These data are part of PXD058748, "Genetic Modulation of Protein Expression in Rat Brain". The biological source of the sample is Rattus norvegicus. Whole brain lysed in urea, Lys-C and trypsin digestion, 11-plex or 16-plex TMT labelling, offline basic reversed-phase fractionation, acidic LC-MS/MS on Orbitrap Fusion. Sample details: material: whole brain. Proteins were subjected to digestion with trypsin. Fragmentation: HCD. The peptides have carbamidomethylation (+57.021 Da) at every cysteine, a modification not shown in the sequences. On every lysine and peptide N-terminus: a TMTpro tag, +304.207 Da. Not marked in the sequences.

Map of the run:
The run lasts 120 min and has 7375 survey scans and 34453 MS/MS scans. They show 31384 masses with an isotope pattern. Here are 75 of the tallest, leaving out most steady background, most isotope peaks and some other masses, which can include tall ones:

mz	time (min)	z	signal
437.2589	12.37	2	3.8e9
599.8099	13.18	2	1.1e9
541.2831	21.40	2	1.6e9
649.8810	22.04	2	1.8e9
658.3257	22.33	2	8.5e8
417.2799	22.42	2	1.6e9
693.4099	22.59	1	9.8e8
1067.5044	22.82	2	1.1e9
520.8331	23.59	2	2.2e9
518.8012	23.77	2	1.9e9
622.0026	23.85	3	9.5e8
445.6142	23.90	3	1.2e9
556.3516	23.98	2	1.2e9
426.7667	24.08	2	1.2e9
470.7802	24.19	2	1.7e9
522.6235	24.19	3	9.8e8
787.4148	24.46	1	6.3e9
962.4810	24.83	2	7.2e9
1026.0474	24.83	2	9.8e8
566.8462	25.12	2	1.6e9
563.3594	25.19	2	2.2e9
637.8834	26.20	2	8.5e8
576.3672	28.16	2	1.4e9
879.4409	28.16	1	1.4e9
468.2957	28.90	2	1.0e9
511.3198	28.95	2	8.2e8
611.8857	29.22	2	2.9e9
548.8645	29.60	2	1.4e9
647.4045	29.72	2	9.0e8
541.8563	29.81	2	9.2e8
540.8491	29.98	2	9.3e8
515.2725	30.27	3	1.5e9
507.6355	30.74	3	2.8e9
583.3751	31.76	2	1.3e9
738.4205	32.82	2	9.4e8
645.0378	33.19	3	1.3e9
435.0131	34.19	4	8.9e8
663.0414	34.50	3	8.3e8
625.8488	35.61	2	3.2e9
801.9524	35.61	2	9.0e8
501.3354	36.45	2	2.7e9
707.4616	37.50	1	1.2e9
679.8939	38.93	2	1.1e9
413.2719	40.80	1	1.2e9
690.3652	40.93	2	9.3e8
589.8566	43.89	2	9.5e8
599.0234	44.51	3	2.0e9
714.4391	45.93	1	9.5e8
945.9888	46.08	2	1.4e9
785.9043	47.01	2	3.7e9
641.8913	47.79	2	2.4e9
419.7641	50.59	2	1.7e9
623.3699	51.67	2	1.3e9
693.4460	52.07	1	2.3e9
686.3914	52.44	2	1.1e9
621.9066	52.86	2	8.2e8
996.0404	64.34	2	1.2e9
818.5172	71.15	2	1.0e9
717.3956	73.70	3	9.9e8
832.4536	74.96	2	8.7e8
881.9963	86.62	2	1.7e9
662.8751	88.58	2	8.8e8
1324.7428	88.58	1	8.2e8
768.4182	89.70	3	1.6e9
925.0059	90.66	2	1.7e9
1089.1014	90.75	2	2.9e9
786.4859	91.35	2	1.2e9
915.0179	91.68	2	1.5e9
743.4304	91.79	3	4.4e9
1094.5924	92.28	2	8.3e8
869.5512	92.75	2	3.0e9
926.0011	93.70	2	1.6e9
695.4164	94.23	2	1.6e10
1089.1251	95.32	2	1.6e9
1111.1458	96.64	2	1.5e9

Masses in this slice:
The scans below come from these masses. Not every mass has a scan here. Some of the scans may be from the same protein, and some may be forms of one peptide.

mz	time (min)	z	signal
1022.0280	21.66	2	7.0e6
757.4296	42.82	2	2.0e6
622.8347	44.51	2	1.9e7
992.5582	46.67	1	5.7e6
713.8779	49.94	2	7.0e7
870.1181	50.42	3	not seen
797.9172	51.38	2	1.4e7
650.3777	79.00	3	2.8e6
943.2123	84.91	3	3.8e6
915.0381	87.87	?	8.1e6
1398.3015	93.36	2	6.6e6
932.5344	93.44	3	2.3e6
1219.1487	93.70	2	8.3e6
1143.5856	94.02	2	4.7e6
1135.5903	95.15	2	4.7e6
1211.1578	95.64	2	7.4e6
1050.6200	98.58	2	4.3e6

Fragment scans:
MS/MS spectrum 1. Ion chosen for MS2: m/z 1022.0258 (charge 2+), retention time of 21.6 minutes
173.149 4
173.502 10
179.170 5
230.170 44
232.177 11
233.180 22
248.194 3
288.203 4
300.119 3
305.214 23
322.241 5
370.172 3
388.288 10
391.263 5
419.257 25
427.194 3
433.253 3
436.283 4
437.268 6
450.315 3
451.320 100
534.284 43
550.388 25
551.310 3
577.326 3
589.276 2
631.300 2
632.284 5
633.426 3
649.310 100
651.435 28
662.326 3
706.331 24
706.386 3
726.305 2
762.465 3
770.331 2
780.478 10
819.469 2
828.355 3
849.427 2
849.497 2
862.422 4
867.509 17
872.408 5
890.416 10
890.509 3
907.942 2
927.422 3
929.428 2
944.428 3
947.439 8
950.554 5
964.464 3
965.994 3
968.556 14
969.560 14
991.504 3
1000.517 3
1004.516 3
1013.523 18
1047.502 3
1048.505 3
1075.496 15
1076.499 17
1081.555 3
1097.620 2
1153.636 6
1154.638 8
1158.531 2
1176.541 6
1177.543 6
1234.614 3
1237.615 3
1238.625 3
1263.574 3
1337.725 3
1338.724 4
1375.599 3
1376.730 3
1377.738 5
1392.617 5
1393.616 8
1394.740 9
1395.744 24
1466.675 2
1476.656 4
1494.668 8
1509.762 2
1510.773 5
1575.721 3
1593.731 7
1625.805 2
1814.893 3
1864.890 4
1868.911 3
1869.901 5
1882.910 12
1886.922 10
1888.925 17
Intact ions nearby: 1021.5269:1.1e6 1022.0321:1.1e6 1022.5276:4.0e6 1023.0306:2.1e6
Proposed peptide: NDDGPSGQTSETVK
Match probability: 99%
Fragment annotation: cleaved tag 305.214 | internal PSGQ 370.172 | a1 391.263 | b1 419.257 | y1 451.320 | b2 534.284 | y2 550.388 | y8²⁺ 577.326 | b3-H2O 631.300 | b3-NH3 632.284 | y3-H2O 633.426 | b3 649.310 | y3 651.435 | b4 706.331 | y4-H2O 762.465 | y4 780.478 | y5-H2O 849.497 | a6 862.422 | y5 867.509 | b6-H2O 872.408 | b6 890.416 | b7-H2O 929.428 | b7 947.439 | y6-H2O 950.554 | y6 968.556 | y6 iso1 969.560 | a8 1047.502 | a8 iso1 1048.505 | b8 1075.496 | b8 iso1 1076.499 | y8 1153.636 | y8 iso1 1154.638 | b9-H2O 1158.531 | b9 1176.541 | b9 iso1 1177.543 | b10 1263.574 | y10 1337.725 | y10 iso1 1338.724 | b11-NH3 1375.599 | y11-H2O 1376.730 | b11 1392.617 | y11 1394.740 | y12 1509.762 | b13-NH3 1575.721

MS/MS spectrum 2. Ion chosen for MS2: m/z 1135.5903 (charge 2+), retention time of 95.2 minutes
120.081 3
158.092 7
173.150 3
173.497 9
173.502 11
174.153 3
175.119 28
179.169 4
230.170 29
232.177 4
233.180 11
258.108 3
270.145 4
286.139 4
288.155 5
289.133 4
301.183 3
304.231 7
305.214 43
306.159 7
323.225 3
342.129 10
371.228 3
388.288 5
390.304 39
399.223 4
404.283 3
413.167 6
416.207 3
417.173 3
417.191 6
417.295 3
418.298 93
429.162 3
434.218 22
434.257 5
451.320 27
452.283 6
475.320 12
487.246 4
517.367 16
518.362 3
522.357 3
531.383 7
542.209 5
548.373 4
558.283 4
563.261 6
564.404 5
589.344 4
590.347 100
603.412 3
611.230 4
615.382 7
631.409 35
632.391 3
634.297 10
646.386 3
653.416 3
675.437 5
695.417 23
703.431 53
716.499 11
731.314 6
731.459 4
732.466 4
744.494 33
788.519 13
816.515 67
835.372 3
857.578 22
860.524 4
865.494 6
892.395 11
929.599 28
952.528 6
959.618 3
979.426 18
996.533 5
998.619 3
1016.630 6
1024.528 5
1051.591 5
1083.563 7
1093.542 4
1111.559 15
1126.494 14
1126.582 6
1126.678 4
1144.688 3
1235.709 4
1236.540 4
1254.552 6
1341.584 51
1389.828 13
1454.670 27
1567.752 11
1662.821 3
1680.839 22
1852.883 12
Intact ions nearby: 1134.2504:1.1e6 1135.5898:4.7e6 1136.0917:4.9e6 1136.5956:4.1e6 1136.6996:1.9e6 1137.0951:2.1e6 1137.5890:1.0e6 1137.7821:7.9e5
Proposed peptide: LGDLLISQFSGSNAEQMR
Match probability: 99%
Fragment annotation: imm F 120.081 | y1-NH3 158.092 | y1 175.119 | internal EQ 258.108 | internal GDL 286.139 | y2-NH3 289.133 | cleaved tag 305.214 | y2 306.159 | a1 390.304 | internal GDLL 399.223 | y3-H2O 416.207 | y3-NH3 417.191 | b1 418.298 | y3 434.218 | b2 475.320 | y4 563.261 | b3 590.347 | y5 634.297 | a4 675.437 | b4 703.431 | y6-NH3 731.314 | a5 788.519 | b5 816.515 | y7 835.372 | y8 892.395 | b6 929.599 | y9 979.426 | b7-H2O 998.619 | b7 1016.630 | y10 1126.494 | p-H2O²⁺ 1126.582 | b8-H2O 1126.678 | b8 1144.688 | y11-H2O 1236.540 | y11 1254.552 | y12 1341.584 | y13 1454.670 | y14 1567.752 | y15-H2O 1662.821 | y15 1680.839 | y17 1852.883

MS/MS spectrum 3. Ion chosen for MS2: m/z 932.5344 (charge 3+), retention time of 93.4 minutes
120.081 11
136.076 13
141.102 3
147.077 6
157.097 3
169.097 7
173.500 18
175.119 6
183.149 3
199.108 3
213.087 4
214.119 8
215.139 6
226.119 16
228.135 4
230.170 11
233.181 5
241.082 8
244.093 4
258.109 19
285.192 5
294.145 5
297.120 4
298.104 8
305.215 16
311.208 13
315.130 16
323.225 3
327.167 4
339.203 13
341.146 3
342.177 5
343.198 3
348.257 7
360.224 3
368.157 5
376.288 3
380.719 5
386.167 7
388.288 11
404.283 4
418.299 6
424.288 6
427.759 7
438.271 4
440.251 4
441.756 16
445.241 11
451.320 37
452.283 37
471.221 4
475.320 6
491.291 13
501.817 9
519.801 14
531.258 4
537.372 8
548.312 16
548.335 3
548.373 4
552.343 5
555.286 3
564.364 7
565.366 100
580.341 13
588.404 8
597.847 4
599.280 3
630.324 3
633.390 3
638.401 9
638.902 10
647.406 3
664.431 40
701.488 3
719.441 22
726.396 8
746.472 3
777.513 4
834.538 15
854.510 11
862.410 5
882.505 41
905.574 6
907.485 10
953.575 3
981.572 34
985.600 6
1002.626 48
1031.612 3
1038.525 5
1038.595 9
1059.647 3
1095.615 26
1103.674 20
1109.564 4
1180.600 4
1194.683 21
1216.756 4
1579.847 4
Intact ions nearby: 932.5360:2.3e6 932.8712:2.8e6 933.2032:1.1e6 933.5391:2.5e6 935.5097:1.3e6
Proposed peptide: FLPGYVGGVQEGAITPAGIVNK
Match probability: 99%
Fragment annotation: imm F 120.081 | imm Y 136.076 | internal PA-CO 141.102 | internal VG 157.097 | internal PA 169.097 | internal TP 199.108 | internal VN 214.119 | internal IT 215.139 | internal PAG 226.119 | internal VQ 228.135 | internal QE 258.109 | internal QEG-H2O 297.120 | cleaved tag 305.215 | internal QEG 315.130 | internal TPAG 327.167 | internal PAGI 339.203 | internal GGVQ 342.177 | internal GAIT 343.198 | internal QEGA 386.167 | a1 424.288 | internal PAGIV 438.271 | y1 451.320 | b1 452.283 | y7²⁺ 501.817 | internal PGYVGG 531.258 | a2 537.372 | y2-NH3 548.335 | y8²⁺ 552.343 | b2 565.366 | y3-NH3 647.406 | y3 664.431 | b4 719.441 | y4 777.513 | y5 834.538 | a5 854.510 | b5 882.505 | y6 905.574 | a6 953.575 | b6 981.572 | y7-NH3 985.600 | y7 1002.626 | b7 1038.595 | b8 1095.615 | y8 1103.674 | b9 1194.683 | y9 1216.756 | b13 1579.847

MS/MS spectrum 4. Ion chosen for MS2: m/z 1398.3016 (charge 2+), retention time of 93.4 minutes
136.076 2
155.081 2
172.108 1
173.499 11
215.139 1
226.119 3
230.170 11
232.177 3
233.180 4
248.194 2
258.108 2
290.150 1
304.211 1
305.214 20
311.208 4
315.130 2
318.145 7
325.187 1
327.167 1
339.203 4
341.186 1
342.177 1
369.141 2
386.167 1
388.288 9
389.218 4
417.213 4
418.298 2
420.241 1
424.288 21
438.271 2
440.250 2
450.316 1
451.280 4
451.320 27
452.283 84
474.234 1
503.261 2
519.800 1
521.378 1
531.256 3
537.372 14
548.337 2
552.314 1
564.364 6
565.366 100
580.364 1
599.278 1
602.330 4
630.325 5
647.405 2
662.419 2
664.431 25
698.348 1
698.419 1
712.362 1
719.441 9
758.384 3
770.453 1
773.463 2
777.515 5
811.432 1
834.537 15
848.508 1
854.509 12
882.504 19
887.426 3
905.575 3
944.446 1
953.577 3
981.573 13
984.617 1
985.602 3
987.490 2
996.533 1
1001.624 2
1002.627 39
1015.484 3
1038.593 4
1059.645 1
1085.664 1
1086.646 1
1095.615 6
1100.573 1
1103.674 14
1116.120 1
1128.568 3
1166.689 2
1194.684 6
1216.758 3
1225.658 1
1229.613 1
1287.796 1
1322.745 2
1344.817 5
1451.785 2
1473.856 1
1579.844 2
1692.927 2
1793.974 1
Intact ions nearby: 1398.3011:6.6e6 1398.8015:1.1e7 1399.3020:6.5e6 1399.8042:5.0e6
The same neutral mass as scan 3, at another charge and at about the same time. Shared peaks include that scan's y1, y3, y4, y5, y6, y7, y8 and y9.
Proposed peptide: FLPGYVGGVQEGAITPAGIVNK
Match probability: 99%
Fragment annotation: imm Y 136.076 | internal PG 155.081 | internal IT 215.139 | internal PAG 226.119 | internal QE 258.108 | cleaved tag 305.214 | internal QEG 315.130 | internal PGY 318.145 | internal TPAG 327.167 | internal PAGI 339.203 | internal GGVQ 342.177 | internal QEGA 386.167 | internal PGYV 417.213 | a1 424.288 | internal PAGIV 438.271 | y1 451.320 | b1 452.283 | internal PGYVG 474.234 | internal PGYVGG 531.256 | a2 537.372 | y2-NH3 548.337 | internal PAGIVN 552.314 | b2 565.366 | y3-NH3 647.405 | b3 662.419 | y3 664.431 | b4 719.441 | y4 777.515 | y5 834.537 | a5 854.509 | b5 882.504 | y6 905.575 | a6 953.577 | b6 981.573 | y7-NH3 985.602 | y7 1002.627 | b7 1038.593 | y8-H2O 1085.664 | y8-NH3 1086.646 | b8 1095.615 | y8 1103.674 | y20²⁺ 1116.120 | a9 1166.689 | b9 1194.684 | y9 1216.758 | y10 1287.796 | b10 1322.745 | y11 1344.817 | b11 1451.785 | y12 1473.856 | b13 1579.844 | b14 1692.927 | b15 1793.974

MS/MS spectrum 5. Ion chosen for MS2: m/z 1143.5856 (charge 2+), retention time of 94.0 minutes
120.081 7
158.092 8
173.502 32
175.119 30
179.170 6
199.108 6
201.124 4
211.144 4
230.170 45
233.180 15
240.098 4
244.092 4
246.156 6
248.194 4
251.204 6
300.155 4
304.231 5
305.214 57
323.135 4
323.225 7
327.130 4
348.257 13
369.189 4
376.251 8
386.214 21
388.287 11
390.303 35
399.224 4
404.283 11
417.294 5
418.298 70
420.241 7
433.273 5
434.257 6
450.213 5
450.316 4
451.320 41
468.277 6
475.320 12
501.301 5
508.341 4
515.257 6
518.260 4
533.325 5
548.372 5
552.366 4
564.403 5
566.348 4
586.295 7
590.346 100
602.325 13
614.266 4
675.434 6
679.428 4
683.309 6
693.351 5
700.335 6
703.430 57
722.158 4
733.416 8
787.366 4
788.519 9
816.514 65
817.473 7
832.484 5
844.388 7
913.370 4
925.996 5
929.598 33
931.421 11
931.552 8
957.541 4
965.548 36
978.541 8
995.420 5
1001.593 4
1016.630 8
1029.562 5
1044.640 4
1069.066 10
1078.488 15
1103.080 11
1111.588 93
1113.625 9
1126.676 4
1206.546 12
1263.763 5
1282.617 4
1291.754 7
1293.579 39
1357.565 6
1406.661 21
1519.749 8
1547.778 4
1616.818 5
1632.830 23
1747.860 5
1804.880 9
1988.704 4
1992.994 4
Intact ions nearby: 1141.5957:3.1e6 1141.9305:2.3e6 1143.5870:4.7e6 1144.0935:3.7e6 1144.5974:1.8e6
Relative to scan 2, the neutral mass is about 15.99 Da heavier. The peaks in common include that scan's b1, b2, b3, b4, b5, b6, b7 and y1. Moved by the same mass: scan 2's y3 to 450.213, y9 to 995.420.
Proposed peptide: LGDLLISQFSGSNAEQM[Oxidation]R
Match probability: 99%
Fragment annotation: imm F 120.081 | y1-NH3 158.092 | y1 175.119 | cleaved tag 305.214 | y3-CH4SO 386.214 | a1 390.303 | internal GDLL 399.224 | b1 418.298 | y3 450.213 | b2 475.320 | y4-CH4SO 515.257 | y5-CH4SO 586.295 | b3 590.346 | a4 675.434 | y6-CH4SO 700.335 | b4 703.430 | y7-CH4SO 787.366 | a5 788.519 | b5 816.514 | y8-CH4SO 844.388 | b6 929.598 | y9-CH4SO 931.421 | y9 995.420 | b7 1016.630 | y10-CH4SO 1078.488 | p-CH4SO²⁺ 1111.588 | b8-H2O 1126.676 | y11-CH4SO 1206.546 | a9 1263.763 | b9 1291.754 | y12-CH4SO 1293.579 | y13-CH4SO 1406.661 | y14-CH4SO 1519.749 | y15-CH4SO 1632.830 | y16-CH4SO 1747.860 | y17-CH4SO 1804.880

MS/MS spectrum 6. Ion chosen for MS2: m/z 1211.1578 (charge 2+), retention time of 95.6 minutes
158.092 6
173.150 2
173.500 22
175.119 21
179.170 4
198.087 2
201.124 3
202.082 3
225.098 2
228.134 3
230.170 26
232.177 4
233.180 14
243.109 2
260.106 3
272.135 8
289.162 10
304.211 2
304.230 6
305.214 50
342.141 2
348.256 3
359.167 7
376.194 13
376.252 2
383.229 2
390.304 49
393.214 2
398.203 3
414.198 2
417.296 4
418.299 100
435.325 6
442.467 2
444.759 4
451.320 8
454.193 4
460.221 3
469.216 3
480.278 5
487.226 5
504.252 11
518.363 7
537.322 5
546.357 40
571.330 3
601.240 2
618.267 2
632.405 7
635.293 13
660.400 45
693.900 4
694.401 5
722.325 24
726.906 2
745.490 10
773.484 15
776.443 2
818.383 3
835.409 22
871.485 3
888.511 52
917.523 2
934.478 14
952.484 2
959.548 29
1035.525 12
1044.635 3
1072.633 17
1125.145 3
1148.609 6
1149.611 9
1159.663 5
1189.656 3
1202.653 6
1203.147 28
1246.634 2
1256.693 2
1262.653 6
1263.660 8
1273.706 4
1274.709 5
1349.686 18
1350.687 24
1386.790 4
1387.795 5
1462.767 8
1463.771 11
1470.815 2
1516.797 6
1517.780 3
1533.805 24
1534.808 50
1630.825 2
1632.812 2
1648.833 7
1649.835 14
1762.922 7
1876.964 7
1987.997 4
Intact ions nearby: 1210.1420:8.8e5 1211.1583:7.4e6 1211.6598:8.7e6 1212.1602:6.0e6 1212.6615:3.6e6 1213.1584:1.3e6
Proposed peptide: LQNLDALSNLTVLSMQSNR
Match probability: 99%
Fragment annotation: y1-NH3 158.092 | y1 175.119 | internal LS 201.124 | internal SN 202.082 | internal NL 228.134 | internal QN 243.109 | internal MQ 260.106 | y2-NH3 272.135 | y2 289.162 | cleaved tag 305.214 | y3-NH3 359.167 | y3 376.194 | a1 390.304 | internal NLDA 414.198 | b1 418.299 | internal LSMQ 460.221 | y4-NH3 487.226 | y4 504.252 | a2 518.363 | b2 546.357 | y5-NH3 618.267 | a3 632.405 | y5 635.293 | b3 660.400 | y6 722.325 | a4 745.490 | b4 773.484 | y7-NH3 818.383 | y7 835.409 | b5-NH3 871.485 | b5 888.511 | y8 934.478 | b6 959.548 | y9 1035.525 | a7 1044.635 | b7 1072.633 | y10 1148.609 | b8 1159.663 | p-NH3²⁺ 1202.653 | y11 1262.653 | y11 iso1 1263.660 | b9 1273.706 | b9 iso1 1274.709 | y12 1349.686 | y12 iso1 1350.687 | b10 1386.790 | b10 iso1 1387.795 | y13 1462.767 | y13 iso1 1463.771 | b11-NH3 1470.815 | y14 1533.805 | y15-H2O 1630.825 | y15 1648.833

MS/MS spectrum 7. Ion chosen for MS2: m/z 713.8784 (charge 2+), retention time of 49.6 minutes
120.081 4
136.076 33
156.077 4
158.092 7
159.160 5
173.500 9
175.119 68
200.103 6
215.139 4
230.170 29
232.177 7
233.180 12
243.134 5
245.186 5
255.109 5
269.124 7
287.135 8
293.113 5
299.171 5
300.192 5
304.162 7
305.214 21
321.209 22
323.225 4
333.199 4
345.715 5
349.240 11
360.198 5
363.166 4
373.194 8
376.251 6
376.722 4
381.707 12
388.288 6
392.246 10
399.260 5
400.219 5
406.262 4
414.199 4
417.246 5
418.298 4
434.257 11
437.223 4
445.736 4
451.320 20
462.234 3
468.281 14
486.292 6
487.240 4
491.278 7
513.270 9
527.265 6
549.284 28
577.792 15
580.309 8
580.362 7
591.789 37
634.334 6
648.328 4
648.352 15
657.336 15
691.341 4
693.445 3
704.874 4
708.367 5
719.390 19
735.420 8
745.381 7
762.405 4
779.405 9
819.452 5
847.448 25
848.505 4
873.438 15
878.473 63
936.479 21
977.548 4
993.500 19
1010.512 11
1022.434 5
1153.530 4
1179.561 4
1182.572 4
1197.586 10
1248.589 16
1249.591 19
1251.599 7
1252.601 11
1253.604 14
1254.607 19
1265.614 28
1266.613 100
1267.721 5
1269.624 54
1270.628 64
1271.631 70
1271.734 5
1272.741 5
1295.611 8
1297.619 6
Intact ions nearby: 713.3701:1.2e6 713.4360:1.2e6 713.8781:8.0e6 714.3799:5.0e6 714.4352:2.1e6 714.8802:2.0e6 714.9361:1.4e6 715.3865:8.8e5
Proposed peptide: EDVAQYIER
Match probability: 99%
Fragment annotation: imm Y 136.076 | y1-NH3 158.092 | y1 175.119 | y2-NH3 287.135 | internal VAQ 299.171 | y2 304.162 | cleaved tag 305.214 | internal AQY 363.166 | y3-NH3 400.219 | a1 406.262 | internal DVAQ 414.199 | y3 417.246 | b1 434.257 | internal VAQY 462.234 | b2 549.284 | y4 580.309 | b3 648.352 | y5-NH3 691.341 | p-H2O²⁺ 704.874 | y5 708.367 | b4 719.390 | y6 779.405 | a5 819.452 | b5 847.448 | y7 878.473 | y8 993.500 | b6 1010.512

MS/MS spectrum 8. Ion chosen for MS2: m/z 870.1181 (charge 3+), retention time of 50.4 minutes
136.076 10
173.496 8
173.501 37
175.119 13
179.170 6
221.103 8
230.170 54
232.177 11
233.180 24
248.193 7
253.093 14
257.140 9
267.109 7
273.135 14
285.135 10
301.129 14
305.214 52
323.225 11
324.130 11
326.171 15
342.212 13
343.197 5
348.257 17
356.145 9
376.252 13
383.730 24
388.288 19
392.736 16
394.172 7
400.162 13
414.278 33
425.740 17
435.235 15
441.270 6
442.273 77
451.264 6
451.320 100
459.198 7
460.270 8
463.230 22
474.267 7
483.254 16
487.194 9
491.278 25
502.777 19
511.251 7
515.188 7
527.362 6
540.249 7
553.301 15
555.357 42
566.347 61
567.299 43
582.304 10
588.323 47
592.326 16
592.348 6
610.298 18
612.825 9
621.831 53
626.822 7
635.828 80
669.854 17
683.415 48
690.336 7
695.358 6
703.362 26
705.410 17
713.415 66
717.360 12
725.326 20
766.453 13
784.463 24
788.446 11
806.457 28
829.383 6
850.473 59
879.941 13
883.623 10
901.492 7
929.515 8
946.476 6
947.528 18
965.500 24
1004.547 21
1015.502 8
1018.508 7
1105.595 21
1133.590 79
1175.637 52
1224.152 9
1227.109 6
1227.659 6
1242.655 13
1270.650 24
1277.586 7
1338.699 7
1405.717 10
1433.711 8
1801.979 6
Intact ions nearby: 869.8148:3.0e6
Proposed peptide: HLQTYGEHYPLDHFDK
Match probability: 99%
Fragment annotation: imm Y 136.076 | internal DH 253.093 | internal HF-CO 257.140 | internal EH 267.109 | internal HY-CO 273.135 | internal HF 285.135 | internal HY 301.129 | cleaved tag 305.214 | internal GEH 324.130 | internal PLD 326.171 | b3²⁺ 342.212 | internal LQT 343.197 | b4-H2O²⁺ 383.730 | b4²⁺ 392.736 | internal DHF 400.162 | a1 414.278 | y4²⁺ 425.740 | b1 442.273 | y1 451.320 | internal PLDH 463.230 | b5²⁺ 474.267 | y5²⁺ 483.254 | internal YGEH 487.194 | b6²⁺ 502.777 | internal DHFD 515.188 | a2 527.362 | b2 555.357 | y2 566.347 | b7²⁺ 567.299 | y7²⁺ 588.323 | internal PLDHF 610.298 | b8-H2O²⁺ 626.822 | b8²⁺ 635.828 | y8²⁺ 669.854 | b3 683.415 | y3 713.415 | b9²⁺ 717.360 | internal PLDHFD 725.326 | b4-H2O 766.453 | b4 784.463 | y4 850.473 | b12²⁺ 879.941 | b5-H2O 929.515 | b5 947.528 | y5 965.500 | b6 1004.547 | a7 1105.595 | b7 1133.590 | y7 1175.637 | a8 1242.655 | b8 1270.650 | y8 1338.699 | a9 1405.717 | b9 1433.711
Probably co-isolated: ADTLTPEECQQFKK, charge 3, m/z 869.81; its peaks: b2 491.278 | b3 592.326 | b4 705.410 | b5 806.457 | y2 883.623 | y9 1801.979

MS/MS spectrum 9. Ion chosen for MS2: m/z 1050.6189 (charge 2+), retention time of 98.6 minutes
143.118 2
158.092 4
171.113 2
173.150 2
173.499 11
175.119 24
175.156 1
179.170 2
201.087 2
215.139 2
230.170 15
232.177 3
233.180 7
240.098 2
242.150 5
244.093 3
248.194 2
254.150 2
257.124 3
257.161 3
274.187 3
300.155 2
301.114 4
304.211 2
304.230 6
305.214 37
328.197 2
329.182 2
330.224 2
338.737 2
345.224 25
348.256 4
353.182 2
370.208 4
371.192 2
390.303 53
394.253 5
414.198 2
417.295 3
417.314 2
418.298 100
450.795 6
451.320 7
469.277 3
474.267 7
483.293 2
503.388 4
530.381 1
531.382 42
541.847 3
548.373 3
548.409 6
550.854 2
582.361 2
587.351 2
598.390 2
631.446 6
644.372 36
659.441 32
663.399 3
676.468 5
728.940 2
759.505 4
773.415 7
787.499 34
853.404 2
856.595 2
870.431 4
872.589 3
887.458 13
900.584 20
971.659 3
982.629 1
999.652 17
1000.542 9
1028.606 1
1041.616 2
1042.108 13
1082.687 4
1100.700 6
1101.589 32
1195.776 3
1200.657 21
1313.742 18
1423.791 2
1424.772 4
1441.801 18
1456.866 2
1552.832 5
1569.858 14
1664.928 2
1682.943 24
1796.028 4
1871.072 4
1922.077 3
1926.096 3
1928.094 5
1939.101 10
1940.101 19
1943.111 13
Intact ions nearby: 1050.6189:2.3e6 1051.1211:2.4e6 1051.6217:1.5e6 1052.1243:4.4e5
Proposed peptide: ILQQLVTLNEGIEAVR
Match probability: 99%
Fragment annotation: internal GI-CO 143.118 | y1-NH3 158.092 | internal GI 171.113 | y1 175.119 | internal EA 201.087 | internal TL 215.139 | internal LQ 242.150 | internal NE 244.093 | internal QQ 257.124 | y2-NH3 257.161 | y2 274.187 | internal EGI 300.155 | internal NEG 301.114 | cleaved tag 305.214 | y3-NH3 328.197 | internal TLN 329.182 | y3 345.224 | internal LQQ 370.208 | internal GIEA 371.192 | a1 390.303 | internal LNEG 414.198 | b1 418.298 | internal QQLV 469.277 | y4 474.267 | internal LQQL 483.293 | a2 503.388 | b2 531.382 | y5 587.351 | a3 631.446 | y6 644.372 | b3 659.441 | a4 759.505 | y7 773.415 | b4 787.499 | y8-NH3 870.431 | a5 872.589 | y8 887.458 | b5 900.584 | a6 971.659 | b6-NH3 982.629 | b6 999.652 | y9 1000.542 | p-H2O²⁺ 1041.616 | p-NH3²⁺ 1042.108 | b7-H2O 1082.687 | b7 1100.700 | y10 1101.589 | b8-H2O 1195.776 | y11 1200.657 | y12 1313.742 | y13-H2O 1423.791 | y13-NH3 1424.772 | y13 1441.801 | b10 1456.866 | y14-NH3 1552.832 | y14 1569.858 | y15-H2O 1664.928 | y15 1682.943

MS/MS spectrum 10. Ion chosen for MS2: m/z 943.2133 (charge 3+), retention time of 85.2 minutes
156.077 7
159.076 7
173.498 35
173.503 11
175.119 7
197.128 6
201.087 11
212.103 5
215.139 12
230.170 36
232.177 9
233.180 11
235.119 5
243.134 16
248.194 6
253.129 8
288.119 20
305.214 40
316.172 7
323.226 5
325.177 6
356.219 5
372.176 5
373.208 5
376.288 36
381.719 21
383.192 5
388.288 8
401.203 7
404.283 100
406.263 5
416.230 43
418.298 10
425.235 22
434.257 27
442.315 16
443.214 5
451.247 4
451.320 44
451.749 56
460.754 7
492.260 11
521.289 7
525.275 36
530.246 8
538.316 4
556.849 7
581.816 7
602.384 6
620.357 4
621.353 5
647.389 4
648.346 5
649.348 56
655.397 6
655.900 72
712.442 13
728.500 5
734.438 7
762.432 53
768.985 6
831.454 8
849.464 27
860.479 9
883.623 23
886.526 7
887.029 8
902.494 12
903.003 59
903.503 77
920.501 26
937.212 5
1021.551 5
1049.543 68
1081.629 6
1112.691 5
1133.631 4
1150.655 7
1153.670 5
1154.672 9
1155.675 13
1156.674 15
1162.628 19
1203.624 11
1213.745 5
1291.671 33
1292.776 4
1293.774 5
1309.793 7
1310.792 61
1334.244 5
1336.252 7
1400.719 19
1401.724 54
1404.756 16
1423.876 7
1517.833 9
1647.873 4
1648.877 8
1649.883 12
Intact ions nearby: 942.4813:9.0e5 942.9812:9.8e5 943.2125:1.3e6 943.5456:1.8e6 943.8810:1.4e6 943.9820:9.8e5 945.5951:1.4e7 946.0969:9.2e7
Proposed peptide: ESQISAEIELLPTNDKK
Match probability: 99%
Fragment annotation: internal SAE 288.119 | cleaved tag 305.214 | internal IEL 356.219 | internal EIE 372.176 | internal ISAE 401.203 | a1 406.263 | b1 434.257 | y2²⁺ 442.315 | internal AEIE 443.214 | y1 451.320 | b2 521.289 | y4²⁺ 556.849 | a3 621.353 | y6-NH3²⁺ 647.389 | b3 649.348 | y6²⁺ 655.900 | y7²⁺ 712.442 | a4 734.438 | b4 762.432 | y8²⁺ 768.985 | b5-H2O 831.454 | b5 849.464 | internal PTNDK 860.479 | y2 883.623 | b6-H2O 902.494 | b6 920.501 | p-H2O³⁺ 937.212 | a7 1021.551 | b7 1049.543 | y14-NH3²⁺ 1081.629 | y4 1112.691 | b8 1162.628 | y5 1213.745 | b9 1291.671 | y6-H2O 1292.776 | y6-NH3 1293.774 | y6 1310.792 | b10 1404.756 | y7 1423.876 | b11 1517.833

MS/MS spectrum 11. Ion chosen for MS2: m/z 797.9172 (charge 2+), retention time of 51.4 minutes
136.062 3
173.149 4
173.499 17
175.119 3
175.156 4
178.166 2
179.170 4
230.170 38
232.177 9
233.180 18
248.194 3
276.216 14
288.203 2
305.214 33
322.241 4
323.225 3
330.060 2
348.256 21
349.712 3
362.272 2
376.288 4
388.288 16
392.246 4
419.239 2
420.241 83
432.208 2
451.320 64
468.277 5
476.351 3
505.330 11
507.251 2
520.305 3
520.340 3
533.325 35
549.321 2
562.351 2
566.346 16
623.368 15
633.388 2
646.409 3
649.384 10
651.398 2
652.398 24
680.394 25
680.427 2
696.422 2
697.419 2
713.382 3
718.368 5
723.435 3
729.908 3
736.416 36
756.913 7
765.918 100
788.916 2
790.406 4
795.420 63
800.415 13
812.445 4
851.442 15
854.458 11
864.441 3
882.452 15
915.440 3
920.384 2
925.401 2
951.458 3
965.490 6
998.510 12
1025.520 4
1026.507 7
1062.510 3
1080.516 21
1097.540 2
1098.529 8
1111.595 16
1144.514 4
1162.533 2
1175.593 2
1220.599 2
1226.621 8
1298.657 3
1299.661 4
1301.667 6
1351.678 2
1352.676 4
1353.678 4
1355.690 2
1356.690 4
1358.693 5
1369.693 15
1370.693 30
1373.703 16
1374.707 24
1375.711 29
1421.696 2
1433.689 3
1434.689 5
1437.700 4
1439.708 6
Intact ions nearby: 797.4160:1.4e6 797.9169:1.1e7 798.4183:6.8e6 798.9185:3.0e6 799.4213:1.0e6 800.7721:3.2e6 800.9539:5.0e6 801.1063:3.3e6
Proposed peptide: DLFDSM[Oxidation]DK
Match probability: 99%
Fragment annotation: cleaved tag 305.214 | a1 392.246 | b1 420.241 | y1 451.320 | a2 505.330 | b2 533.325 | y2-NH3 549.321 | y2 566.346 | y3-CH4SO 649.384 | a3 652.398 | b3 680.394 | y3 713.382 | y4-CH4SO 736.416 | p-CH4SO²⁺ 765.918 | p-H2O²⁺ 788.916 | b4 795.420 | y4 800.415 | y5-CH4SO 851.442 | a5 854.458 | b5-H2O 864.441 | b5 882.452 | y5 915.440 | b6-CH4SO 965.490 | y6-CH4SO 998.510 | y6 1062.510 | b7-CH4SO 1080.516 | y7-CH4SO 1111.595 | b7 1144.514 | y7 1175.593

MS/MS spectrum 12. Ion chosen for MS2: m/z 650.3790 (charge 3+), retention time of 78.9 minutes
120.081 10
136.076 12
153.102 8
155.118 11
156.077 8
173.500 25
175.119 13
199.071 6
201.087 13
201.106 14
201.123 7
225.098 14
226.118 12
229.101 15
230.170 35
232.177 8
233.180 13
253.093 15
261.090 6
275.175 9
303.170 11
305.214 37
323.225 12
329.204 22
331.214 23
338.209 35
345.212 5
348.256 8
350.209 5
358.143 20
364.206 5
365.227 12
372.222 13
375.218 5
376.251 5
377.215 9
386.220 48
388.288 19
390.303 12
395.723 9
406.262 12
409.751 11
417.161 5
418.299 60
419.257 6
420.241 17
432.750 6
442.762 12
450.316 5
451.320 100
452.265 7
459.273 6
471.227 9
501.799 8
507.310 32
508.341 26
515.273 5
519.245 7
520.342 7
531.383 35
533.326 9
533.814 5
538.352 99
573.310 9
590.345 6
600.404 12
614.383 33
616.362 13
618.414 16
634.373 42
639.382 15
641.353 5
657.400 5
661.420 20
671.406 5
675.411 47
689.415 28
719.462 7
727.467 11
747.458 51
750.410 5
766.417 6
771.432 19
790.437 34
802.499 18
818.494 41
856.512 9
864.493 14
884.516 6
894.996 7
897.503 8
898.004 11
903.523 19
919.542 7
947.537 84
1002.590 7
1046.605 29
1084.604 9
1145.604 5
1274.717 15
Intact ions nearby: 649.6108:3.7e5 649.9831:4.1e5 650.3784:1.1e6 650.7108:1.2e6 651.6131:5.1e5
Proposed peptide: LLSEAEVLDHSK
Match probability: 99%
Fragment annotation: internal EA 201.087 | internal LS 201.123 | internal HS 225.098 | internal DH 253.093 | cleaved tag 305.214 | y3-H2O²⁺ 329.204 | y3²⁺ 338.209 | a1 390.303 | y4²⁺ 395.723 | internal SEAE 417.161 | b1 418.299 | y1 451.320 | y5²⁺ 452.265 | y6²⁺ 501.799 | y2-H2O 520.342 | b2 531.383 | y2 538.352 | b3-H2O 600.404 | b3 618.414 | y3-H2O 657.400 | y3 675.411 | a4 719.462 | b4 747.458 | y11²⁺ 766.417 | y4 790.437 | b5 818.494 | y5 903.523 | a6 919.542 | b6 947.537 | y6 1002.590 | b7 1046.605 | b9 1274.717

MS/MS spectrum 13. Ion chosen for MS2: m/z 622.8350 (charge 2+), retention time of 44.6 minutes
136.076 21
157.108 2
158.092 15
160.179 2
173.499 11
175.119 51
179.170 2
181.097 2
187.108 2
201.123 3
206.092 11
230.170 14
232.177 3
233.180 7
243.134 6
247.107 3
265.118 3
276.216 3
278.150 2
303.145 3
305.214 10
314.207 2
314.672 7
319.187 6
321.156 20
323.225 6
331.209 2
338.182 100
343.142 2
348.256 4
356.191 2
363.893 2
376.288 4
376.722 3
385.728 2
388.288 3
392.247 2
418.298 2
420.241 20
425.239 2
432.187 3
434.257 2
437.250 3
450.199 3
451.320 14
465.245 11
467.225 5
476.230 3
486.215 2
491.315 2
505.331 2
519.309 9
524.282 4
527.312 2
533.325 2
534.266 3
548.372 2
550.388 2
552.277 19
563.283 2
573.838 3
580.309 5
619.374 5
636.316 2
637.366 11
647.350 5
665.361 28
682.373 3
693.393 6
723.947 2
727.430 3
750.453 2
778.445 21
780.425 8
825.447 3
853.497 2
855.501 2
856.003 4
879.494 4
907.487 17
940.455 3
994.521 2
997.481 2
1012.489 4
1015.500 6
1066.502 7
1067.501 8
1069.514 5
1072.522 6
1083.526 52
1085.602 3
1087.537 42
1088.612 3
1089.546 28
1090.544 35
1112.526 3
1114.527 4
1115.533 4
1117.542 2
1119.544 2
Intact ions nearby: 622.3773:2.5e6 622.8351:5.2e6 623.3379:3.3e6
Proposed peptide: CSILEYR
Match probability: 99%
Fragment annotation: imm Y 136.076 | y1-H2O 157.108 | y1-NH3 158.092 | y1 175.119 | internal SI 201.123 | internal LE 243.134 | cleaved tag 305.214 | internal SIL 314.207 | y2-NH3 321.156 | y2 338.182 | a1 437.250 | y3-NH3 450.199 | b1 465.245 | y3 467.225 | a2 524.282 | b2-H2O 534.266 | b2 552.277 | y4-NH3 563.283 | y4 580.309 | a3 637.366 | b3-H2O 647.350 | b3 665.361 | y5 693.393 | a4 750.453 | b4 778.445 | y6 780.425 | a5 879.494 | b5 907.487

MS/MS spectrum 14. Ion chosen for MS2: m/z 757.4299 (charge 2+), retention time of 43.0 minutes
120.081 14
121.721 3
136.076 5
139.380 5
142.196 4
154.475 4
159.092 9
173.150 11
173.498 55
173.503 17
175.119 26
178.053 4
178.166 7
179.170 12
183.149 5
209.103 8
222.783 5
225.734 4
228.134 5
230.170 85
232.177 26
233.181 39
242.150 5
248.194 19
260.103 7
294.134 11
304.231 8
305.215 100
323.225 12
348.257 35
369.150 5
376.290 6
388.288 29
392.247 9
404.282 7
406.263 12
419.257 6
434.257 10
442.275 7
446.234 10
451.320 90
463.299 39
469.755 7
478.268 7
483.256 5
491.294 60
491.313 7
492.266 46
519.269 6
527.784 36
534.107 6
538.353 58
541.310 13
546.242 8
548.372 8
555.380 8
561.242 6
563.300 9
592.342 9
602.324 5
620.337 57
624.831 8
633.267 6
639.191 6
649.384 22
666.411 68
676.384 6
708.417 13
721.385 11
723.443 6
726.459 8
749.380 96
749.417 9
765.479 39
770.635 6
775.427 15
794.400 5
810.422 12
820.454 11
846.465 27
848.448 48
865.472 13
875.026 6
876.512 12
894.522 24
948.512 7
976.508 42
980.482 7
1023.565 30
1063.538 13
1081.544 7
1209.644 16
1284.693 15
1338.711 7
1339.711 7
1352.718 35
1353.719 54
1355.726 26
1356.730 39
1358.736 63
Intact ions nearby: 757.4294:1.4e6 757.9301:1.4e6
Proposed peptide: WEEVQSK
Match probability: 99%
Fragment annotation: imm W 159.092 | cleaved tag 305.215 | y1 451.320 | a1 463.299 | b1 491.294 | y2 538.353 | a2 592.342 | b2-H2O 602.324 | b2 620.337 | y3-NH3 649.384 | y3 666.411 | a3 721.385 | b3 749.380 | y4 765.479 | a4 820.454 | b4 848.448 | y5-H2O 876.512 | y5 894.522 | a5 948.512 | b5 976.508 | y6 1023.565 | b6 1063.538

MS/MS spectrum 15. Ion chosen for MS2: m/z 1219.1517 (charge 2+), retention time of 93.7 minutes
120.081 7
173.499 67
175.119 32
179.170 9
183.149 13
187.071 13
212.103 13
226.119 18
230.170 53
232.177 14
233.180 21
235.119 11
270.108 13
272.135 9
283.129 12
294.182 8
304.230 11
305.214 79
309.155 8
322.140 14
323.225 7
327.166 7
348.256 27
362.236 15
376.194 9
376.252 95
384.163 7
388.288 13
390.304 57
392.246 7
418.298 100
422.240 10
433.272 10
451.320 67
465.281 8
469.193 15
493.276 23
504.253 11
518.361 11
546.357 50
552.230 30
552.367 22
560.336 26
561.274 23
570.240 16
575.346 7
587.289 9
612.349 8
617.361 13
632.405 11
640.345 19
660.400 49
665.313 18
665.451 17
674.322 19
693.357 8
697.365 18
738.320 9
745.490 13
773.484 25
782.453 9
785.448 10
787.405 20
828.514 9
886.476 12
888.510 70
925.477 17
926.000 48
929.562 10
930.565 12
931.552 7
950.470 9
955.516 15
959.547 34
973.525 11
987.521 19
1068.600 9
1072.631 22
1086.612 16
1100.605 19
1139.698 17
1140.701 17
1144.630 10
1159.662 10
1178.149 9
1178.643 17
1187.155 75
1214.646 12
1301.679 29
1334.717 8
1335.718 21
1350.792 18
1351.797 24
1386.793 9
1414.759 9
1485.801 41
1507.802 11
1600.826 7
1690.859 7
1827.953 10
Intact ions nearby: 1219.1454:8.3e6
Relative to scan 6, this peptide measures about 15.99 Da heavier. Shared peaks include scan 6's b5, b6, b7, b8, b10, y1, y3 and y4. Moved by the same mass: that scan's y6 to 738.320, y8 to 950.470.
Proposed peptide: LQNLDALSNLTVLSM[Oxidation]QSNR
Match probability: 99%
Fragment annotation: y1 175.119 | y2-NH3 272.135 | cleaved tag 305.214 | y3 376.194 | a1 390.304 | b1 418.298 | y4 504.253 | a2 518.361 | b2 546.357 | y5-CH4SO 587.289 | a3 632.405 | b3 660.400 | y6-CH4SO 674.322 | y6 738.320 | a4 745.490 | b4 773.484 | y7-CH4SO 787.405 | y8-CH4SO 886.476 | b5 888.510 | a6 931.552 | y8 950.470 | b6 959.547 | y9-CH4SO 987.521 | b7 1072.631 | y10-CH4SO 1100.605 | b8 1159.662 | p-CH4SO²⁺ 1187.155 | y11-CH4SO 1214.646 | y12-CH4SO 1301.679 | b10 1386.793 | y13-CH4SO 1414.759 | y14-CH4SO 1485.801 | y15-CH4SO 1600.826 | y17-CH4SO 1827.953

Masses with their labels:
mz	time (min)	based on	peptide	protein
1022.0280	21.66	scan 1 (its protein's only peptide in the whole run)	NDDGPSGQTSETVK	Sltm (rests on one peptide)
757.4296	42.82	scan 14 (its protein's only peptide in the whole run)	WEEVQSK	Slc30a4 (rests on one peptide)
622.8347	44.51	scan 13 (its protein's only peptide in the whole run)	CSILEYR	Adam23 (rests on one peptide)
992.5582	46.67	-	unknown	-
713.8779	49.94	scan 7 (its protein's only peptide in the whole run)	EDVAQYIER	Gpt (rests on one peptide)
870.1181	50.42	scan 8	HLQTYGEHYPLDHFDK	Bckdha
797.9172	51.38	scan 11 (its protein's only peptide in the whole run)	DLFDSM[Oxidation]DK	Usp14 (rests on one peptide)
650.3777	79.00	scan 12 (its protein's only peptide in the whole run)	LLSEAEVLDHSK	Pomgnt1 (rests on one peptide)
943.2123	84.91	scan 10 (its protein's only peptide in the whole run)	ESQISAEIELLPTNDKK	Ap2m1 (rests on one peptide)
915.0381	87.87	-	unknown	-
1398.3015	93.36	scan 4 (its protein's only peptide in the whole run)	FLPGYVGGVQEGAITPAGIVNK	Dhcr7 (rests on one peptide)
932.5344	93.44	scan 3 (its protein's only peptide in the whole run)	FLPGYVGGVQEGAITPAGIVNK	Dhcr7 (rests on one peptide)
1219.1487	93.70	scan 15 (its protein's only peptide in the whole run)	LQNLDALSNLTVLSM[Oxidation]QSNR	Ppp1r7 (rests on one peptide)
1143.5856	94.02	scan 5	LGDLLISQFSGSNAEQM[Oxidation]R	Arhgef2
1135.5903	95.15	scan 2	LGDLLISQFSGSNAEQMR	Arhgef2
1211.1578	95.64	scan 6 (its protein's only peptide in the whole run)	LQNLDALSNLTVLSMQSNR	Ppp1r7 (rests on one peptide)
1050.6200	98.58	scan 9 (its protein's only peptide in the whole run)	ILQQLVTLNEGIEAVR	Lurap1 (rests on one peptide)